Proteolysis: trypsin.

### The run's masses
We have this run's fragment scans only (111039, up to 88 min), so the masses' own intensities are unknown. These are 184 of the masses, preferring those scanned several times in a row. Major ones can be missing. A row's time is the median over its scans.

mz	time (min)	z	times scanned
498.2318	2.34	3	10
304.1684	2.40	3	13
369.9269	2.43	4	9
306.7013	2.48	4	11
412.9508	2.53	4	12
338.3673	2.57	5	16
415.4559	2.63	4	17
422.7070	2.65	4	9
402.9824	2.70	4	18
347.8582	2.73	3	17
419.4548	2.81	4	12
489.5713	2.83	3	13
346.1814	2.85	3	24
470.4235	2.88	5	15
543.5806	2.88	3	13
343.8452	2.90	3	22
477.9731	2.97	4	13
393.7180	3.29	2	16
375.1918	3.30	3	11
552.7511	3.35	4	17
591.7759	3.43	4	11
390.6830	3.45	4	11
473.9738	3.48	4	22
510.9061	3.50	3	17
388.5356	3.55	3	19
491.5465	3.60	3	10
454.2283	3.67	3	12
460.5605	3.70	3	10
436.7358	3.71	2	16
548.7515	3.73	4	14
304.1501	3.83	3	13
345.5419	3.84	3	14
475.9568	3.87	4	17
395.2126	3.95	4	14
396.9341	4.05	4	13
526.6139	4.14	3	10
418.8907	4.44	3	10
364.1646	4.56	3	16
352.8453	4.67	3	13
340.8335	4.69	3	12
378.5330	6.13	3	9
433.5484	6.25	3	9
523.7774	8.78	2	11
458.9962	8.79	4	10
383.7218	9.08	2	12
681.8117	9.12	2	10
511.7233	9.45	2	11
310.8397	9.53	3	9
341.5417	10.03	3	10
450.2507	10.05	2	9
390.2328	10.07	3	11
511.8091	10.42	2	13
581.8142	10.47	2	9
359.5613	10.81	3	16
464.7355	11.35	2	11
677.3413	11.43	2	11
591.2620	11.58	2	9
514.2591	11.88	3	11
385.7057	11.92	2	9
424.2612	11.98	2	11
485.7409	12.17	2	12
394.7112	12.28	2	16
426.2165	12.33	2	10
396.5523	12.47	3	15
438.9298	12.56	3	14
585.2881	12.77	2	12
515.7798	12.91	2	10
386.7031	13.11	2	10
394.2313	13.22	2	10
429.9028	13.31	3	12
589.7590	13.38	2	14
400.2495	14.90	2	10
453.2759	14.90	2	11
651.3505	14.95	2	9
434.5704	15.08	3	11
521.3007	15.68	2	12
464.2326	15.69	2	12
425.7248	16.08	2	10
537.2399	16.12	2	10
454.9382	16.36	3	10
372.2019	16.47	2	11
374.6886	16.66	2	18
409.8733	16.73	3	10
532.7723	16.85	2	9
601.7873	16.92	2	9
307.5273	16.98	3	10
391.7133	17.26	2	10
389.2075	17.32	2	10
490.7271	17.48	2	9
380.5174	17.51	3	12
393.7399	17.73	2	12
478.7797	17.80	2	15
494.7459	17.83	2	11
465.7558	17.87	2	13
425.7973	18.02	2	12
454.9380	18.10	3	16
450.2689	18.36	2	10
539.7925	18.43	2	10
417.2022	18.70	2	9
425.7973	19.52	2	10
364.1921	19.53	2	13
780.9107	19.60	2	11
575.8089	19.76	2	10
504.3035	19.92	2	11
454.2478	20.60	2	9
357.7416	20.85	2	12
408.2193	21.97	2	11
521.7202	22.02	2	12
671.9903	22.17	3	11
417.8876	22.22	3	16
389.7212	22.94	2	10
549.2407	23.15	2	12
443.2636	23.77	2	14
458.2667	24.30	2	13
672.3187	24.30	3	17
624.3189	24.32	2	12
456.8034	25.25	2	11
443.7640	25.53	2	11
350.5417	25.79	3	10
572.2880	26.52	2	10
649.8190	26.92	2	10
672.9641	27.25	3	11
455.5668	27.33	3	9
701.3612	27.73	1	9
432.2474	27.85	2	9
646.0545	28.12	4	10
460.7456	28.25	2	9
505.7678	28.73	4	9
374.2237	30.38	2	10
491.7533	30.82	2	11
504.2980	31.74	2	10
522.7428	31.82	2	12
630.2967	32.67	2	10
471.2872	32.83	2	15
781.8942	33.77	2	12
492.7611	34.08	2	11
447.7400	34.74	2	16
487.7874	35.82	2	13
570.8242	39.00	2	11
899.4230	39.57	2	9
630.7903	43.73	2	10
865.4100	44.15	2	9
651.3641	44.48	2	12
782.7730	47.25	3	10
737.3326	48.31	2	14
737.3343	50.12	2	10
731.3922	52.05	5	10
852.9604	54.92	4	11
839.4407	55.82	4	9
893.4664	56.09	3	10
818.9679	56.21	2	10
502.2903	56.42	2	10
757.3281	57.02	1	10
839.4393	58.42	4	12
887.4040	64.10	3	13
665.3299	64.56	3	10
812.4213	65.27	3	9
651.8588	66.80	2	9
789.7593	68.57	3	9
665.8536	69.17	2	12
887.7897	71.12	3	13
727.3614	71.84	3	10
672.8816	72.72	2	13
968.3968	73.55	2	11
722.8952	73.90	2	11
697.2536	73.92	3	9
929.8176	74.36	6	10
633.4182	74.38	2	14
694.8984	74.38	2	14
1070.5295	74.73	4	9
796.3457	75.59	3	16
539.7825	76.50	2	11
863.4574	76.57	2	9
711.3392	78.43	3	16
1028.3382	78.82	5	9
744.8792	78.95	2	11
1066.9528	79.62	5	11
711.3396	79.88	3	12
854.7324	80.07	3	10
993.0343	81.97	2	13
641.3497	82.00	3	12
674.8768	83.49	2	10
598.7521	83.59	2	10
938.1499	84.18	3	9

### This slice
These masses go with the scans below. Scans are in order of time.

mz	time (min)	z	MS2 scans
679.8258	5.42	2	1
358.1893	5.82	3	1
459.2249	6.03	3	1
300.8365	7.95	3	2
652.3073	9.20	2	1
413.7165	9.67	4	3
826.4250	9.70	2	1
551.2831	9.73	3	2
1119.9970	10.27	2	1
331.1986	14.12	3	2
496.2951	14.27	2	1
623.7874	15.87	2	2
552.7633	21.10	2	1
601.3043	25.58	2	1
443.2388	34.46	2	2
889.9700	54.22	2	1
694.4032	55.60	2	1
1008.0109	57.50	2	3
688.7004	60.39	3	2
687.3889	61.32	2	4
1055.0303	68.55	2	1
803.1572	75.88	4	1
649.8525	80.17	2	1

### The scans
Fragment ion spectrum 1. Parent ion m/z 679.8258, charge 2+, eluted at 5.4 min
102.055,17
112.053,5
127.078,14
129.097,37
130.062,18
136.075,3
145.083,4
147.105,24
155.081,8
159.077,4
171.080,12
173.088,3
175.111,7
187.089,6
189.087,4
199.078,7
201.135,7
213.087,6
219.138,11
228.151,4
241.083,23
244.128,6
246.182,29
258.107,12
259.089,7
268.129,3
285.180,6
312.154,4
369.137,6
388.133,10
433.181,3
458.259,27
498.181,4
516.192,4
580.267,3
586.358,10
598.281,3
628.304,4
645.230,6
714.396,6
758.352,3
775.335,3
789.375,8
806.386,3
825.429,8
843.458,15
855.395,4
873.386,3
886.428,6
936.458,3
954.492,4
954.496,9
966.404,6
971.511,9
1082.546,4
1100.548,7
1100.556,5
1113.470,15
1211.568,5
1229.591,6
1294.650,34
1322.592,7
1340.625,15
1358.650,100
Peak identities: y2 +VK 246.182, y4 +PD 458.259, y5 +K 586.358, y7 +EQ 843.458, y8 +Q 971.511, y9 +E 1100.556, y10 +E 1229.591, b2 +(ac)-SE 259.089, b3 +E 388.133, b4 +Q 516.192, b5 +E 645.230, b9 1113.470, y8-NH3 954.492, y9-H2O 1082.546, y10-H2O 1211.568, b2-H2O 241.083, b4-H2O 498.181, a1 102.055, int(PDV) 312.154
Plausible peptides:
  (ac)-SEEQEQKPDVK	0.99

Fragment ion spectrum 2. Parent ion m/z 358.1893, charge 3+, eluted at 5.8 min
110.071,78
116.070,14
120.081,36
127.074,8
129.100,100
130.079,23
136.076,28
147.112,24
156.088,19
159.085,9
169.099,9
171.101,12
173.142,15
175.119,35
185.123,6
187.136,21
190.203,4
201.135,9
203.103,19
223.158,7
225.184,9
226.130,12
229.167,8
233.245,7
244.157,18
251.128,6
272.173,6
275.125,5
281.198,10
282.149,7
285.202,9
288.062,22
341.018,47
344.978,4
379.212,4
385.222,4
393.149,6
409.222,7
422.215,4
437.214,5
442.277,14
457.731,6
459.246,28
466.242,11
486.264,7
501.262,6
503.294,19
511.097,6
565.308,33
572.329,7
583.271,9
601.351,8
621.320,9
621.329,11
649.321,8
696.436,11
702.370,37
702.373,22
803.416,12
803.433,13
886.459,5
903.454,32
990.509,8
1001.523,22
Peak identities: y1 +R 175.119, y4 +LNY 565.308, y5 +H 702.370, y6 +T 803.416, y8 +PT 1001.523, y8²⁺ 501.262, b2 +AP 169.099, b6 621.329, y7-H2O 886.459, int(PTTH) 437.214, int(THLN) 466.242, Imm-H 110.071, Imm-Y 136.076
Plausible peptides:
  APTTHLNYR	0.99

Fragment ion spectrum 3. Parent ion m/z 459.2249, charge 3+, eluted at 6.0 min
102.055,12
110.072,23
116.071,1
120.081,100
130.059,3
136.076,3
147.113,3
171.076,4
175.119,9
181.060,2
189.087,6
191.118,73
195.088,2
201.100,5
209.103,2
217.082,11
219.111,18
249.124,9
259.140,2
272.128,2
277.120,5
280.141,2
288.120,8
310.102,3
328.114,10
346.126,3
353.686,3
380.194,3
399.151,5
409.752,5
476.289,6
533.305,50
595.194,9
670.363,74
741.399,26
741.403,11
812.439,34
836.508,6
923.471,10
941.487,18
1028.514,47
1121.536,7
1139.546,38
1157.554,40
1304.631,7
Peak identities: y1 +R 175.119, y4 +TVT 476.289, y5 +G 533.305, y6 +H 670.363, y7 +A 741.399, y8 +A 812.439, y9 +E 941.487, y10 +S 1028.514, y11 +E 1157.554, y12 +F 1304.631, b2 +AF 219.111, y2-NH3 259.140, y9-H2O 923.471, y11-H2O 1139.546, b2-H2O 201.100, a2 191.118, int(ES-CO) 189.087, int(HG) 195.088, int(AH) 209.103, int(ES) 217.082, int(FE-CO) 249.124, int(FE) 277.120, int(AAH) 280.141, int(SEA) 288.120, int(ESE-H2O) 328.114, int(ESE) 346.126, Imm-E 102.055, Imm-H 110.072, Imm-F 120.081
Plausible peptides:
  AFESEAAHGTVTR	0.99

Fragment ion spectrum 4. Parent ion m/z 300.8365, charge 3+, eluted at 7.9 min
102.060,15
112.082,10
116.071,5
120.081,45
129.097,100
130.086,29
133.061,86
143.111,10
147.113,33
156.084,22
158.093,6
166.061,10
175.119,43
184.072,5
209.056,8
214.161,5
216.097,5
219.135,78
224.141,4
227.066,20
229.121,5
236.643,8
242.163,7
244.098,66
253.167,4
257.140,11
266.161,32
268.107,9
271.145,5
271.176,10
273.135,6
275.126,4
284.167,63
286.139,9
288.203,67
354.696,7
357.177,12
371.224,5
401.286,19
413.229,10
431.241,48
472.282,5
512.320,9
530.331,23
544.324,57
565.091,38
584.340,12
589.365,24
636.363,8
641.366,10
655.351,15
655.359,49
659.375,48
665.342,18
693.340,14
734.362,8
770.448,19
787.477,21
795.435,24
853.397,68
Peak identities: y1 +K 147.113, y3 +FH 431.241, y4 +I 544.324, b2 +ID 229.121, b3 +Q 357.177, y1-NH3 130.086, y2-H2O 266.161, y3-H2O 413.229, y5-NH3 655.359, Imm-F 120.081
Plausible peptides:
  IDQIFHK	0.98

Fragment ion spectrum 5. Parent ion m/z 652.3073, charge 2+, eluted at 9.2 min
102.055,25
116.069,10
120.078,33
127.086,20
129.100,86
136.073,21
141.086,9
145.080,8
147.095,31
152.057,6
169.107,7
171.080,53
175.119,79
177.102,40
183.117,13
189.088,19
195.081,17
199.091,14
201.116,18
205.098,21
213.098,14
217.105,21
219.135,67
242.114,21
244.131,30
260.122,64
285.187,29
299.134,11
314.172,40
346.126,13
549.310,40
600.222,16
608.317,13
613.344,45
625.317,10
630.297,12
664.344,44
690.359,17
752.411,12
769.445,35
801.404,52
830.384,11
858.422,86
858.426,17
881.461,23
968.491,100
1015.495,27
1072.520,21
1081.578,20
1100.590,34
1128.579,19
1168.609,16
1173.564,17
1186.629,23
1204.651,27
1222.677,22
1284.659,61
Peak identities: y1 +R 175.119, y5 549.310, y6 +D 664.344, y7 +H 801.404, y8 +G 858.422, y10 +DV 1072.520, y11 +T 1173.564, b3 +ETD 346.126, a1 102.055, Imm-F 120.078
Plausible peptides:
  ETDVGHDAGVFR via the M+1 peak	0.99

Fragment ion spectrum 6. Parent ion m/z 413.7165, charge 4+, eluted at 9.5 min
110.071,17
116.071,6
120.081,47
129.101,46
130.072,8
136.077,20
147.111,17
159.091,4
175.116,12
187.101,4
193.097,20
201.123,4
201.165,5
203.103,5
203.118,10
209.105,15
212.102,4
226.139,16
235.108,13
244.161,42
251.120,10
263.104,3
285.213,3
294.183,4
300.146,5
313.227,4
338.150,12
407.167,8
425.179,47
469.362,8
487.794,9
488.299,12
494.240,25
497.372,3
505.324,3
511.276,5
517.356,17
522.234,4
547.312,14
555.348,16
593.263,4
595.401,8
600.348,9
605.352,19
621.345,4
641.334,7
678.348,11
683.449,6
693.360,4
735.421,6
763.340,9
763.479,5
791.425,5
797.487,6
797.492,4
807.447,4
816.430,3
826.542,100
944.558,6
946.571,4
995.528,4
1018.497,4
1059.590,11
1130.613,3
Peak identities: y1 +K 147.111, y2 +P 244.161, y5 +PTL 555.348, y6 +K 683.449, y7 +N 797.487, y8 +F 944.558, y9 +D 1059.590, y10 +A 1130.613, b2 +AH 209.105, b3 +E 338.150, b4 +S 425.179, b5 +P 522.234, b6 +A 593.263, y1-H2O 129.101, b4-H2O 407.167, a5 494.240, Imm-H 110.071, Imm-F 120.081
Plausible peptides:
  AHESPADFNKPTLPK	0.99

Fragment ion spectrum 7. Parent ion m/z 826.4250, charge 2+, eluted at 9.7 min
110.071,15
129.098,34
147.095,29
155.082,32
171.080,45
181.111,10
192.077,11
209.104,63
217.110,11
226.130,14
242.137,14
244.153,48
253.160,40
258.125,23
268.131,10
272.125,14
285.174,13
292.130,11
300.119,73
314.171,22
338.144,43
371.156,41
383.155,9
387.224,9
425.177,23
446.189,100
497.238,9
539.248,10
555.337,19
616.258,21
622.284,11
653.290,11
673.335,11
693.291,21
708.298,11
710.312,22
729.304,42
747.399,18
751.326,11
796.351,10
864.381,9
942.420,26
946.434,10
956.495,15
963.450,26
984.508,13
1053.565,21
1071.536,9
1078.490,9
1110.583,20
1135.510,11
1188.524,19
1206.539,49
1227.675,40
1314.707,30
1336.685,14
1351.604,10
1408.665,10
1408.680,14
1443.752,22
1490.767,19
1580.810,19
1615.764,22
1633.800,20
The same neutral mass as scan 6, at another charge and at about the same time. Recurring here: that scan's b2, b3 and b4.
Peak identities: y11 1227.675, y12 +S 1314.707, y13 +E 1443.752, y14 +H 1580.810, b2 +AH 209.104, b3 +E 338.144, b4 +S 425.177, b7 +PAD 708.298, b13 1408.680, a2 181.111, int(SPAD) 371.156, int(PADFNK) 673.335, Imm-H 110.071
Plausible peptides:
  AHESPADFNKPTLPK	0.90

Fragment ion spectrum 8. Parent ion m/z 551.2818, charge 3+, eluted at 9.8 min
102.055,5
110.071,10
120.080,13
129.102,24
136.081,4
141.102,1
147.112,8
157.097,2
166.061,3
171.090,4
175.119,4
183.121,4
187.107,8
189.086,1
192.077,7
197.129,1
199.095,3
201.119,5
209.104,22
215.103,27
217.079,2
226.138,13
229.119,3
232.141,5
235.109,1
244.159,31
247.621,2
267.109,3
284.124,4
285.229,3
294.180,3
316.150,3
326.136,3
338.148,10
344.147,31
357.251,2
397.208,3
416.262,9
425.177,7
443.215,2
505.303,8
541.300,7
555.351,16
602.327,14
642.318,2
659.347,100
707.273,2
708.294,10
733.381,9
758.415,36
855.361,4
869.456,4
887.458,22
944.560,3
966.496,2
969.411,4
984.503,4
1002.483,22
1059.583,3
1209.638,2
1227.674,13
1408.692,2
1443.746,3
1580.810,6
The same neutral mass as scan 7, at another charge and at about the same time. Recurring here: that scan's b2, b3, b4, b7, b13, y11, y13 and y14.
Peak identities: y1 +K 147.112, y3 +LP 357.251, y5 +PT 555.351, y8 +FNK 944.560, y9 +D 1059.583, y11 +PA 1227.674, y13 +ES 1443.746, y14 +H 1580.810, b2 +AH 209.104, b3 +E 338.148, b4 +S 425.177, b7 +PAD 708.294, b8 +F 855.361, b9 +N 969.411, b13 1408.692, y1-H2O 129.102, int(PAD) 284.124, Imm-E 102.055, Imm-H 110.071, Imm-F 120.080
Plausible peptides:
  AHESPADFNKPTLPK	0.90
Probably co-isolated: VDEVGGEALGR [z=2] - y1 175.119, b2 215.103, y2 232.141, b3 344.147, y4 416.262, b4 443.215, y6 602.327, y7 659.347, y8 758.415, y9 887.458, y10 1002.483

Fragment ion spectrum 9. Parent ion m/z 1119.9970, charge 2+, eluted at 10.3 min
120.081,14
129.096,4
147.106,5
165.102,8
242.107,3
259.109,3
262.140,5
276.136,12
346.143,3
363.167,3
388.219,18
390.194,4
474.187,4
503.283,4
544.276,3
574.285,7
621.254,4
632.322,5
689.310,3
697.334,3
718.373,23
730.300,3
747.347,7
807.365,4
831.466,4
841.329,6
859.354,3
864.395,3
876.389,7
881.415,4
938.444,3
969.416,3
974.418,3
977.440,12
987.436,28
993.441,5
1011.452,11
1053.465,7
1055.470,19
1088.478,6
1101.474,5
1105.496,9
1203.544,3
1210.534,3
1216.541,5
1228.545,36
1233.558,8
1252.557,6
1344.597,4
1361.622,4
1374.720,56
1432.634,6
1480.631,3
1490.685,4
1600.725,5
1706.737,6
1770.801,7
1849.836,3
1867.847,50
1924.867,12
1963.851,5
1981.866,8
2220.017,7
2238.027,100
Peak identities: y2 +DK 262.140, y3 +Q 390.194, y4 +L 503.283, y5 +E 632.322, y6 +D 747.347, y7 +E 876.389, y8 +T 977.440, y9 +Q 1105.496, y10 +Q 1233.558, y11 +Q 1361.622, y12 +E 1490.685, y14 +SE 1706.737, y16 +FQ 1981.866, y17²⁺ +K 1055.470, b15 1849.836, y7-NH3 859.354, y9-NH3 1088.478, y10-NH3 1216.541, y11-NH3 1344.597, y16-H2O 1963.851, int(FQS) 363.167, Imm-F 120.081
Plausible peptides:
  EKFQSEEQQQTEDELQDK	0.99

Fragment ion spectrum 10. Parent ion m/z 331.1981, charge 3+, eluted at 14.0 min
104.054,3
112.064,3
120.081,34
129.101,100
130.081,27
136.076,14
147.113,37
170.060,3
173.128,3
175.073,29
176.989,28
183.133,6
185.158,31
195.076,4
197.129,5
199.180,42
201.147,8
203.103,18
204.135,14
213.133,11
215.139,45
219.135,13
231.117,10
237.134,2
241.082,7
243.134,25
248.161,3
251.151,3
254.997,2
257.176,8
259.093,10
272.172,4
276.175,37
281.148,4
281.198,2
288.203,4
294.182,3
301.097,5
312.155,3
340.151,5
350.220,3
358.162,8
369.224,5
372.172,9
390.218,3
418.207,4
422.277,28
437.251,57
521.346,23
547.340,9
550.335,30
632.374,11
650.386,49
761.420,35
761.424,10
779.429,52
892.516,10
Peak identities: y1 +K 147.113, y3 +FK 422.277, y4 +V 521.346, y5 +E 650.386, y6 +E 779.429, y6²⁺ 390.218, y7 +L 892.516, y1-H2O 129.101, y5-H2O 632.374, y6-H2O 761.420, int(EEV-H2O) 340.151, int(EEV) 358.162, Imm-F 120.081
Plausible peptides:
  VLEEVFKK	0.99

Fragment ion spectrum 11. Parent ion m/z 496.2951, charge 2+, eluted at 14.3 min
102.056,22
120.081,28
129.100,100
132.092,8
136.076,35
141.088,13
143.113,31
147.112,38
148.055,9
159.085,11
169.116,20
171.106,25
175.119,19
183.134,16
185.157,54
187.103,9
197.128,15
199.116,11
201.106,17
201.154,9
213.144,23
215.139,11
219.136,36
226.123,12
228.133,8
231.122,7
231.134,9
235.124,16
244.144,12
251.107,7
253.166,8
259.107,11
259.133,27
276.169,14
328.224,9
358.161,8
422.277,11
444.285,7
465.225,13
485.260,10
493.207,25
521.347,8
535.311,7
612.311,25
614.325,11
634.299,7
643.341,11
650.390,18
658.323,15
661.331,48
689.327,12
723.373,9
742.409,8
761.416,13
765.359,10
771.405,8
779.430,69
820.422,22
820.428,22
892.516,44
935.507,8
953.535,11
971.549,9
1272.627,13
Same neutral mass as scan 10, at another charge and at about the same time. Shared peaks include scan 10's y1, y3, y4, y5, y6 and y7.
Peak identities: y1 +K 147.112, y3 +FK 422.277, y4 +V 521.347, y5 +E 650.390, y6 +E 779.430, y7 +L 892.516, y6-H2O 761.416, Imm-E 102.056, Imm-F 120.081
Plausible peptides:
  VLEEVFKK	0.99

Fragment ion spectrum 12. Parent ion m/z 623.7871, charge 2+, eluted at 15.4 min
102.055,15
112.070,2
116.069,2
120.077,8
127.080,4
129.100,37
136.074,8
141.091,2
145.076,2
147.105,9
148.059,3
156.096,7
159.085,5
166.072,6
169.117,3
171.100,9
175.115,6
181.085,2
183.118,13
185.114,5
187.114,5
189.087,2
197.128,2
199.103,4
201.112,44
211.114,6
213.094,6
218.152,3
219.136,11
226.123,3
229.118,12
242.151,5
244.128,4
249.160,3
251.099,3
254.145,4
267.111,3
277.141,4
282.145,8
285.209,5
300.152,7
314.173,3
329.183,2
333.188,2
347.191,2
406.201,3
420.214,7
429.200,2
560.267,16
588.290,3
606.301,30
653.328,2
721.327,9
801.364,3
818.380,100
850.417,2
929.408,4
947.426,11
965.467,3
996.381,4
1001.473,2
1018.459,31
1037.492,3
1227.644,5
Peak identities: y3 +SAR 333.188, y5 +WS 606.301, y6 +D 721.327, y7 +P 818.380, y8 +E 947.426, y9 +A 1018.459, b2 +EV 229.118, b4 +AE 429.200, y5-H2O 588.290, y8-H2O 929.408, b3-H2O 282.145, a1 102.055
Plausible peptides:
  EVAEPDWSSAR	0.99

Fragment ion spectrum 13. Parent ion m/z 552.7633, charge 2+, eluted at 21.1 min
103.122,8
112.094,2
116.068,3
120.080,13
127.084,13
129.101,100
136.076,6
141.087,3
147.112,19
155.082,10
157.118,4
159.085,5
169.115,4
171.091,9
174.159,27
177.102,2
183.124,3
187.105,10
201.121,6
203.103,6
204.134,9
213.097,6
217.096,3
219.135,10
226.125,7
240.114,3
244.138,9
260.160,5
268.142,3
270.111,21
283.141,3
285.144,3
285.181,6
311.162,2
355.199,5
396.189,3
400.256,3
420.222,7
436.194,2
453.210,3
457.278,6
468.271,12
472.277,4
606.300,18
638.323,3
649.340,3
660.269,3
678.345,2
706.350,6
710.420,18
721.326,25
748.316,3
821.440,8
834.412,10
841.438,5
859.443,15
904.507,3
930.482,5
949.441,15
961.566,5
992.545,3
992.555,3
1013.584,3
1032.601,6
Peak identities: y4 420.222, y5 +W 606.300, y6 +D 721.326, y7 +I 834.412, y8 +D 949.441, b2 +GP 155.082, b3 +D 270.111, a2 127.084
Plausible peptides:
  GPDIDWSSAR via the M+1 peak	0.99

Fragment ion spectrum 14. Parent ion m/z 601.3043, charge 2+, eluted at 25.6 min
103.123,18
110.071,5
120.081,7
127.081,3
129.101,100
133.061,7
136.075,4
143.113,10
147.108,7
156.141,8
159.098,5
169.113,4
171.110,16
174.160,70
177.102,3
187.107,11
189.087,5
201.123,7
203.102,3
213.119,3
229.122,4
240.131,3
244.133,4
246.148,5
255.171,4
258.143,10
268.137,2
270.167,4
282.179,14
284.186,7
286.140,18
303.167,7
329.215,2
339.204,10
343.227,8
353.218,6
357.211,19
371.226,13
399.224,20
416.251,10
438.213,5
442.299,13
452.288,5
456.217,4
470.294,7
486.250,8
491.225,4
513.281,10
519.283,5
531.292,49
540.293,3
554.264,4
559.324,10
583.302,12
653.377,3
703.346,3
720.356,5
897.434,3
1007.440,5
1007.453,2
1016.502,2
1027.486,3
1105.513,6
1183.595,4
Peak identities: none
Plausible peptides: unidentified

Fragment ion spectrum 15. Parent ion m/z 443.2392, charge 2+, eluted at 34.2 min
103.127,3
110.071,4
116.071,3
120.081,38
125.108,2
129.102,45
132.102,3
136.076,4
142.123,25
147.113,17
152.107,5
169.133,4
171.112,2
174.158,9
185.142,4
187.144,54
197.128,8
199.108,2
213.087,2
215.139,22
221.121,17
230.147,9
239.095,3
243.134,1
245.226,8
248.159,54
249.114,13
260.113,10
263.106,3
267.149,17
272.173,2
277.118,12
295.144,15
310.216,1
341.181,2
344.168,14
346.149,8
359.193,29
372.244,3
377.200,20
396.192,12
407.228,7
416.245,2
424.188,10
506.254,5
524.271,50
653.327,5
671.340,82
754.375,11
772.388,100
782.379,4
Peak identities: y1 +K 147.113, y2 +T 248.159, y3 +E 377.200, y4 +F 524.271, y5 +F 671.340, y6 +T 772.388, b2 +IT 215.139, y1-H2O 129.102, y2-H2O 230.147, y3-H2O 359.193, y5-H2O 653.327, y6-H2O 754.375, b2-H2O 197.128, a2 187.144, int(FF-CO) 267.149, int(FE) 277.118, int(FF) 295.144, int(TFF) 396.192, int(FFE) 424.188, Imm-F 120.081
Plausible peptides:
  ITFFETK	0.99

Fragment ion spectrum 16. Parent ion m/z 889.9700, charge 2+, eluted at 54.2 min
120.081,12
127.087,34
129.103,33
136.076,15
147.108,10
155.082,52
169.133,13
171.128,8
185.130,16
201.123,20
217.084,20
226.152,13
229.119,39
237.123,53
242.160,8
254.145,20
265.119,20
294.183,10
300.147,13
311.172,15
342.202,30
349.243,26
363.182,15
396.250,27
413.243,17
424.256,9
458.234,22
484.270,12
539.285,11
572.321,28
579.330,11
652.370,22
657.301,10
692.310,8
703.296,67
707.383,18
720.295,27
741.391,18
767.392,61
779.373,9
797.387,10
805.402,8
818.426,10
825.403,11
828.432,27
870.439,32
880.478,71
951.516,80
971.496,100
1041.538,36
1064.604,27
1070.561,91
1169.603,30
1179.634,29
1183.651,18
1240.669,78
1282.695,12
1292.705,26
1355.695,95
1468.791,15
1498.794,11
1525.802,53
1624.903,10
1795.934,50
Peak identities: y4 579.330, y5 +Q 707.383, y6 +Y 870.439, y7 +T 971.496, y8 +V 1070.561, y9 +L 1183.651, y10 +G 1240.669, y11 +D 1355.695, y12 +L 1468.791, y13 +G 1525.802, b2 +GP 155.082, b4 +VG 311.172, b5 +L 424.256, b6 +D 539.285, a2 127.087, a3 226.152, Imm-Y 136.076
Plausible peptides:
  GPVGLDGLVTYQYQLR	0.90

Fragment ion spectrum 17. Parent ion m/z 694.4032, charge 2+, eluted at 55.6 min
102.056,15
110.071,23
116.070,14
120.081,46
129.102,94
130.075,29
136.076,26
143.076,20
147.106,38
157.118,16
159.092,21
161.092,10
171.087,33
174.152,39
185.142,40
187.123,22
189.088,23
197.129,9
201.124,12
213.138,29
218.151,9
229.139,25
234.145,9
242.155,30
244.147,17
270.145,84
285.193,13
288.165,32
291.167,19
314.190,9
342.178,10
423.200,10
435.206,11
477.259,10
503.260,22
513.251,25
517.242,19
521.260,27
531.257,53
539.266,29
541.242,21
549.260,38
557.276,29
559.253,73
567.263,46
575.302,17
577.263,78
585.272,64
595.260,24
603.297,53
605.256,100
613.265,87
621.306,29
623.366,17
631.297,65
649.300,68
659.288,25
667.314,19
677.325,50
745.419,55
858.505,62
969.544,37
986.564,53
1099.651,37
Peak identities: y2 +SK 234.145, y3 +G 291.167, y7 745.419, y8 +L 858.505, y9 +Q 986.564, y10 +I 1099.651, b2 +ST 189.088, y1-H2O 129.102, y9-NH3 969.544, b3-H2O 270.145, a2 161.092
Plausible peptides:
  STVIQLLNNIGSK via the M+1 peak	0.99

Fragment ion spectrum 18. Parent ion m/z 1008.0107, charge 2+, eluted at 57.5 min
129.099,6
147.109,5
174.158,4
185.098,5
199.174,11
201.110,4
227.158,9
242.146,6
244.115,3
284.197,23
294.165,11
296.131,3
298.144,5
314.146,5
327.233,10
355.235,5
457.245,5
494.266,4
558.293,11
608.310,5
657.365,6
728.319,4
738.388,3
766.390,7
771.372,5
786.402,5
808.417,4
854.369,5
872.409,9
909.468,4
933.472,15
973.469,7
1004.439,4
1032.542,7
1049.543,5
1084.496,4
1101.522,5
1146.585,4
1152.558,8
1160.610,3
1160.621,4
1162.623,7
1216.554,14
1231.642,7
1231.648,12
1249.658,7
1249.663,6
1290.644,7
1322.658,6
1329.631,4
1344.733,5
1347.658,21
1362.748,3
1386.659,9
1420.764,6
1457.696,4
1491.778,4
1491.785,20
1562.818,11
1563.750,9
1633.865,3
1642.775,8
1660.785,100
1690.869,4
Peak identities: y3 +YFK 457.245, y4 +T 558.293, y5 +V 657.365, y6 +E 786.402, y7 +F 933.472, y8 +V 1032.542, y9 +N 1146.585, y11 +GS 1290.644, y12 +G 1347.658, y14 +SE 1563.750, y15 +P 1660.785, b3 +LLG 284.197, b4 +A 355.235, y10-H2O²⁺ 608.310, y15-H2O 1642.775
Plausible peptides:
  LLGAPSEGGSNVFEVTYFK	0.99
Probably co-isolated: APEALFHPSVLSLEAAGIDQTTYNSIM(ox)K [z=3] - y4 494.266, b7 766.390, y6 771.372, y8 973.469, b10 1049.543, y9 1101.522, b11 1162.623, y10 1216.554, b12 1249.658, y11 1329.631, b13 1362.748, y12 1386.659, y13 1457.696, b14 1491.785, b15 1562.818, b16 1633.865

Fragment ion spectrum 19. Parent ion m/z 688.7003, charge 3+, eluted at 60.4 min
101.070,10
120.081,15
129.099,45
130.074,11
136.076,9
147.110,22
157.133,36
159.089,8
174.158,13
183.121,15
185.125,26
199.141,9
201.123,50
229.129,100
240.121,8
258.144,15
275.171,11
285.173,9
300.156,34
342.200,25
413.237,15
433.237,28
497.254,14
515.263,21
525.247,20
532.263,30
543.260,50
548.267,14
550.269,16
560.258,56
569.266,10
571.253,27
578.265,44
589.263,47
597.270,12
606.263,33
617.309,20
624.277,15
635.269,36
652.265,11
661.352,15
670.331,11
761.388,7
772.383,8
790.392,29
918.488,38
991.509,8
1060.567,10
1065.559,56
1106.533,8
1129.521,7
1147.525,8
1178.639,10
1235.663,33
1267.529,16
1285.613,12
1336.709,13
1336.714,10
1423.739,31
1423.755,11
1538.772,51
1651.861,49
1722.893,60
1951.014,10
Peak identities: y1 +K 147.110, y2 +Q 275.171, y4 +SA 433.237, y5 +D 548.267, y6 +L 661.352, y7 +E 790.392, y8 +K 918.488, y9 +F 1065.559, y10 +I 1178.639, y11 +G 1235.663, y12 +T 1336.709, y13 +S 1423.739, y14 +D 1538.772, y15 +I 1651.861, y16 +A 1722.893, y18 +DI 1951.014, b3 +IDI 342.200, b4 +A 413.237, y2-NH3 258.144, y7-H2O 772.383, a2 201.123, int(DIA) 300.156, Imm-Q 101.070, Imm-F 120.081
Plausible peptides:
  IDIAIDSTGIFKELDSAQK	0.99

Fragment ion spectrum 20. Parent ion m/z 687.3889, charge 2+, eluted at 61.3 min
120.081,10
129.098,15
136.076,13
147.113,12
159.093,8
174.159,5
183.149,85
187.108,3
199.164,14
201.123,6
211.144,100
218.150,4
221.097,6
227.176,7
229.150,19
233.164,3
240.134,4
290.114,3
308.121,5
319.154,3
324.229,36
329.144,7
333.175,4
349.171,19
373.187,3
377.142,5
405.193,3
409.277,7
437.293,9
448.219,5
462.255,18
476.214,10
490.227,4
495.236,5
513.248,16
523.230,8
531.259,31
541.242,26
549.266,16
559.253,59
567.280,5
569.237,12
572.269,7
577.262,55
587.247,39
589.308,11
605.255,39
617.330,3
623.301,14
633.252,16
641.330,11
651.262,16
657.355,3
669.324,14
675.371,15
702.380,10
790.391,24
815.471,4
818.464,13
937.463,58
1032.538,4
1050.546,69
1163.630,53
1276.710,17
Peak identities: y1 +K 147.113, y3 +SD 349.171, y4 +I 462.255, y6 +NV 675.371, y7 +D 790.391, y8 +F 937.463, y9 +L 1050.546, y10 +I 1163.630, y11 +L 1276.710, b2 +PL 211.144, b3 +I 324.229, y6-H2O 657.355, y9-H2O 1032.538, a2 183.149, int(IS) 201.123, int(LI) 227.176, int(DNV) 329.144, int(FDNV) 476.214, int(LFDN) 490.227, Imm-F 120.081
Plausible peptides:
  PLILFDNVISDK	0.99

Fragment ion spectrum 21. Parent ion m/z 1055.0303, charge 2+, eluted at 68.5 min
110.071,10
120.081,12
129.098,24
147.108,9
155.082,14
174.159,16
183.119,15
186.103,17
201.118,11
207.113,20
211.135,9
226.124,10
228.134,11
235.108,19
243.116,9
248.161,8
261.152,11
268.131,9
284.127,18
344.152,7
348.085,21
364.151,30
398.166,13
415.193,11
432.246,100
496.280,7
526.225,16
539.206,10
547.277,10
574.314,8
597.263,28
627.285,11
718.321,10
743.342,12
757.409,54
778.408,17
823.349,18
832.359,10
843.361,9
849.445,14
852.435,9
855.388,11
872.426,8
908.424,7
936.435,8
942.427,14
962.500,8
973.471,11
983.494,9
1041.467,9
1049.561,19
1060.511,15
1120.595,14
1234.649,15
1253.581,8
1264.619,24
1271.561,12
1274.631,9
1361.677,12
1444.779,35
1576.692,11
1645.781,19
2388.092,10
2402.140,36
Peak identities: y2 +NK 261.152, y5 +AEI 574.314, y7 +GF 778.408, y8 +A 849.445, y10 +SL 1049.561, y11 +A 1120.595, y12 +N 1234.649, y14 +PL 1444.779, b2 +SF 235.108, b3 +E 364.151, b10 1060.511, a2 207.113, Imm-F 120.081
Plausible peptides:
  SFEVSDPLNASLAGFAEINK	0.99
Probably co-isolated: QATGGQAFPQMVFDHWSTLSTDPLDPSTK [z=3] - y2 248.161, b5 415.193, y4 432.246, y7 757.409, y13 1361.677, y21 2402.140

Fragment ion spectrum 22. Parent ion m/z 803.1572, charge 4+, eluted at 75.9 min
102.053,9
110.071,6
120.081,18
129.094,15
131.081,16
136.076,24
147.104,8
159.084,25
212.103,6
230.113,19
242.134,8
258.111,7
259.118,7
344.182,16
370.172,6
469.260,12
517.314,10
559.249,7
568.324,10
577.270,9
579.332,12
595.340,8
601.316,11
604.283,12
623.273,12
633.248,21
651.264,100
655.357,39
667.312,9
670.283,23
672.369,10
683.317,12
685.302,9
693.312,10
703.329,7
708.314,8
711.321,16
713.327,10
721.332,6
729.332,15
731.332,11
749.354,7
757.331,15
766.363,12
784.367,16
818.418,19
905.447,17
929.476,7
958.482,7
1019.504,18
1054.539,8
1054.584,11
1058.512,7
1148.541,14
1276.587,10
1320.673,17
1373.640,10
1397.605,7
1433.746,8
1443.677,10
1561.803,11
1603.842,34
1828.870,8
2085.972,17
Peak identities: y3 +FFR 469.260, y4 +V 568.324, y5 +S 655.357, y6 +Y 818.418, y7 +S 905.447, y8 +N 1019.504, y9 +E 1148.541, y10 +Q 1276.587, y26²⁺ 1561.803, b4-H2O 370.172, a2 131.081, int(LTE) 344.182, Imm-H 110.071, Imm-F 120.081, Imm-Y 136.076
Plausible peptides:
  SATQLTEYGIQHLHQLLQENSYSVFFR	0.90

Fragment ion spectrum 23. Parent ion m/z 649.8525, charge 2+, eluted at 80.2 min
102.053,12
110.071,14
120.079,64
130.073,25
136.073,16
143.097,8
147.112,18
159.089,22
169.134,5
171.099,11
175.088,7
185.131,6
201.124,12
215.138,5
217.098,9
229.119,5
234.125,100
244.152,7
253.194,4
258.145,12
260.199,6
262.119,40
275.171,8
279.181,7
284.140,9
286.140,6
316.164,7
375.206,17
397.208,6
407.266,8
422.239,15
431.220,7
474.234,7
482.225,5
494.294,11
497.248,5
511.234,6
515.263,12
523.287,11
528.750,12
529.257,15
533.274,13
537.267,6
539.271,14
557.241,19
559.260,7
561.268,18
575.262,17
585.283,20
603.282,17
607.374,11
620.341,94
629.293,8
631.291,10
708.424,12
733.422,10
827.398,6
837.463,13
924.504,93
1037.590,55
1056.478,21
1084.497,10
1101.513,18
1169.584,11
Peak identities: y1 +K 147.112, y2 +L 260.199, y3 +F 407.266, y4 +S 494.294, y5 +L 607.374, y6 +T 708.424, y7 +E 837.463, y8 +S 924.504, y9 +I 1037.590, b2 +NF 262.119, b3 +I 375.206, a2 234.125, int(IS) 201.124, int(TL) 215.138, Imm-F 120.079
Plausible peptides:
  NFISETLSFLK	0.99

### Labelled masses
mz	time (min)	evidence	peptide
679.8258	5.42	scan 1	(ac)-SEEQEQKPDVK
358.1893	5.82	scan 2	APTTHLNYR
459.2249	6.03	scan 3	AFESEAAHGTVTR
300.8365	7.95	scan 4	IDQIFHK
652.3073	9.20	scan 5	ETDVGHDAGVFR via the M+1 peak
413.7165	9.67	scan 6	AHESPADFNKPTLPK
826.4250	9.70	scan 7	AHESPADFNKPTLPK
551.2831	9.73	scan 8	AHESPADFNKPTLPK
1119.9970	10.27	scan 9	EKFQSEEQQQTEDELQDK
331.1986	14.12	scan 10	VLEEVFKK
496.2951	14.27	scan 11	VLEEVFKK
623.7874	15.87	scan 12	EVAEPDWSSAR
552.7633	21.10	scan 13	GPDIDWSSAR via the M+1 peak
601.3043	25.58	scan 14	unlabelled
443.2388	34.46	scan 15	ITFFETK
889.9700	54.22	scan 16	GPVGLDGLVTYQYQLR
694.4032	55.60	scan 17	STVIQLLNNIGSK via the M+1 peak
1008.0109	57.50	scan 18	LLGAPSEGGSNVFEVTYFK
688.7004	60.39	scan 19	IDIAIDSTGIFKELDSAQK
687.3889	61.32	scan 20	PLILFDNVISDK
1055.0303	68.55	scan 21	SFEVSDPLNASLAGFAEINK
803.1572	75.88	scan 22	SATQLTEYGIQHLHQLLQENSYSVFFR
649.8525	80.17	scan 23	NFISETLSFLK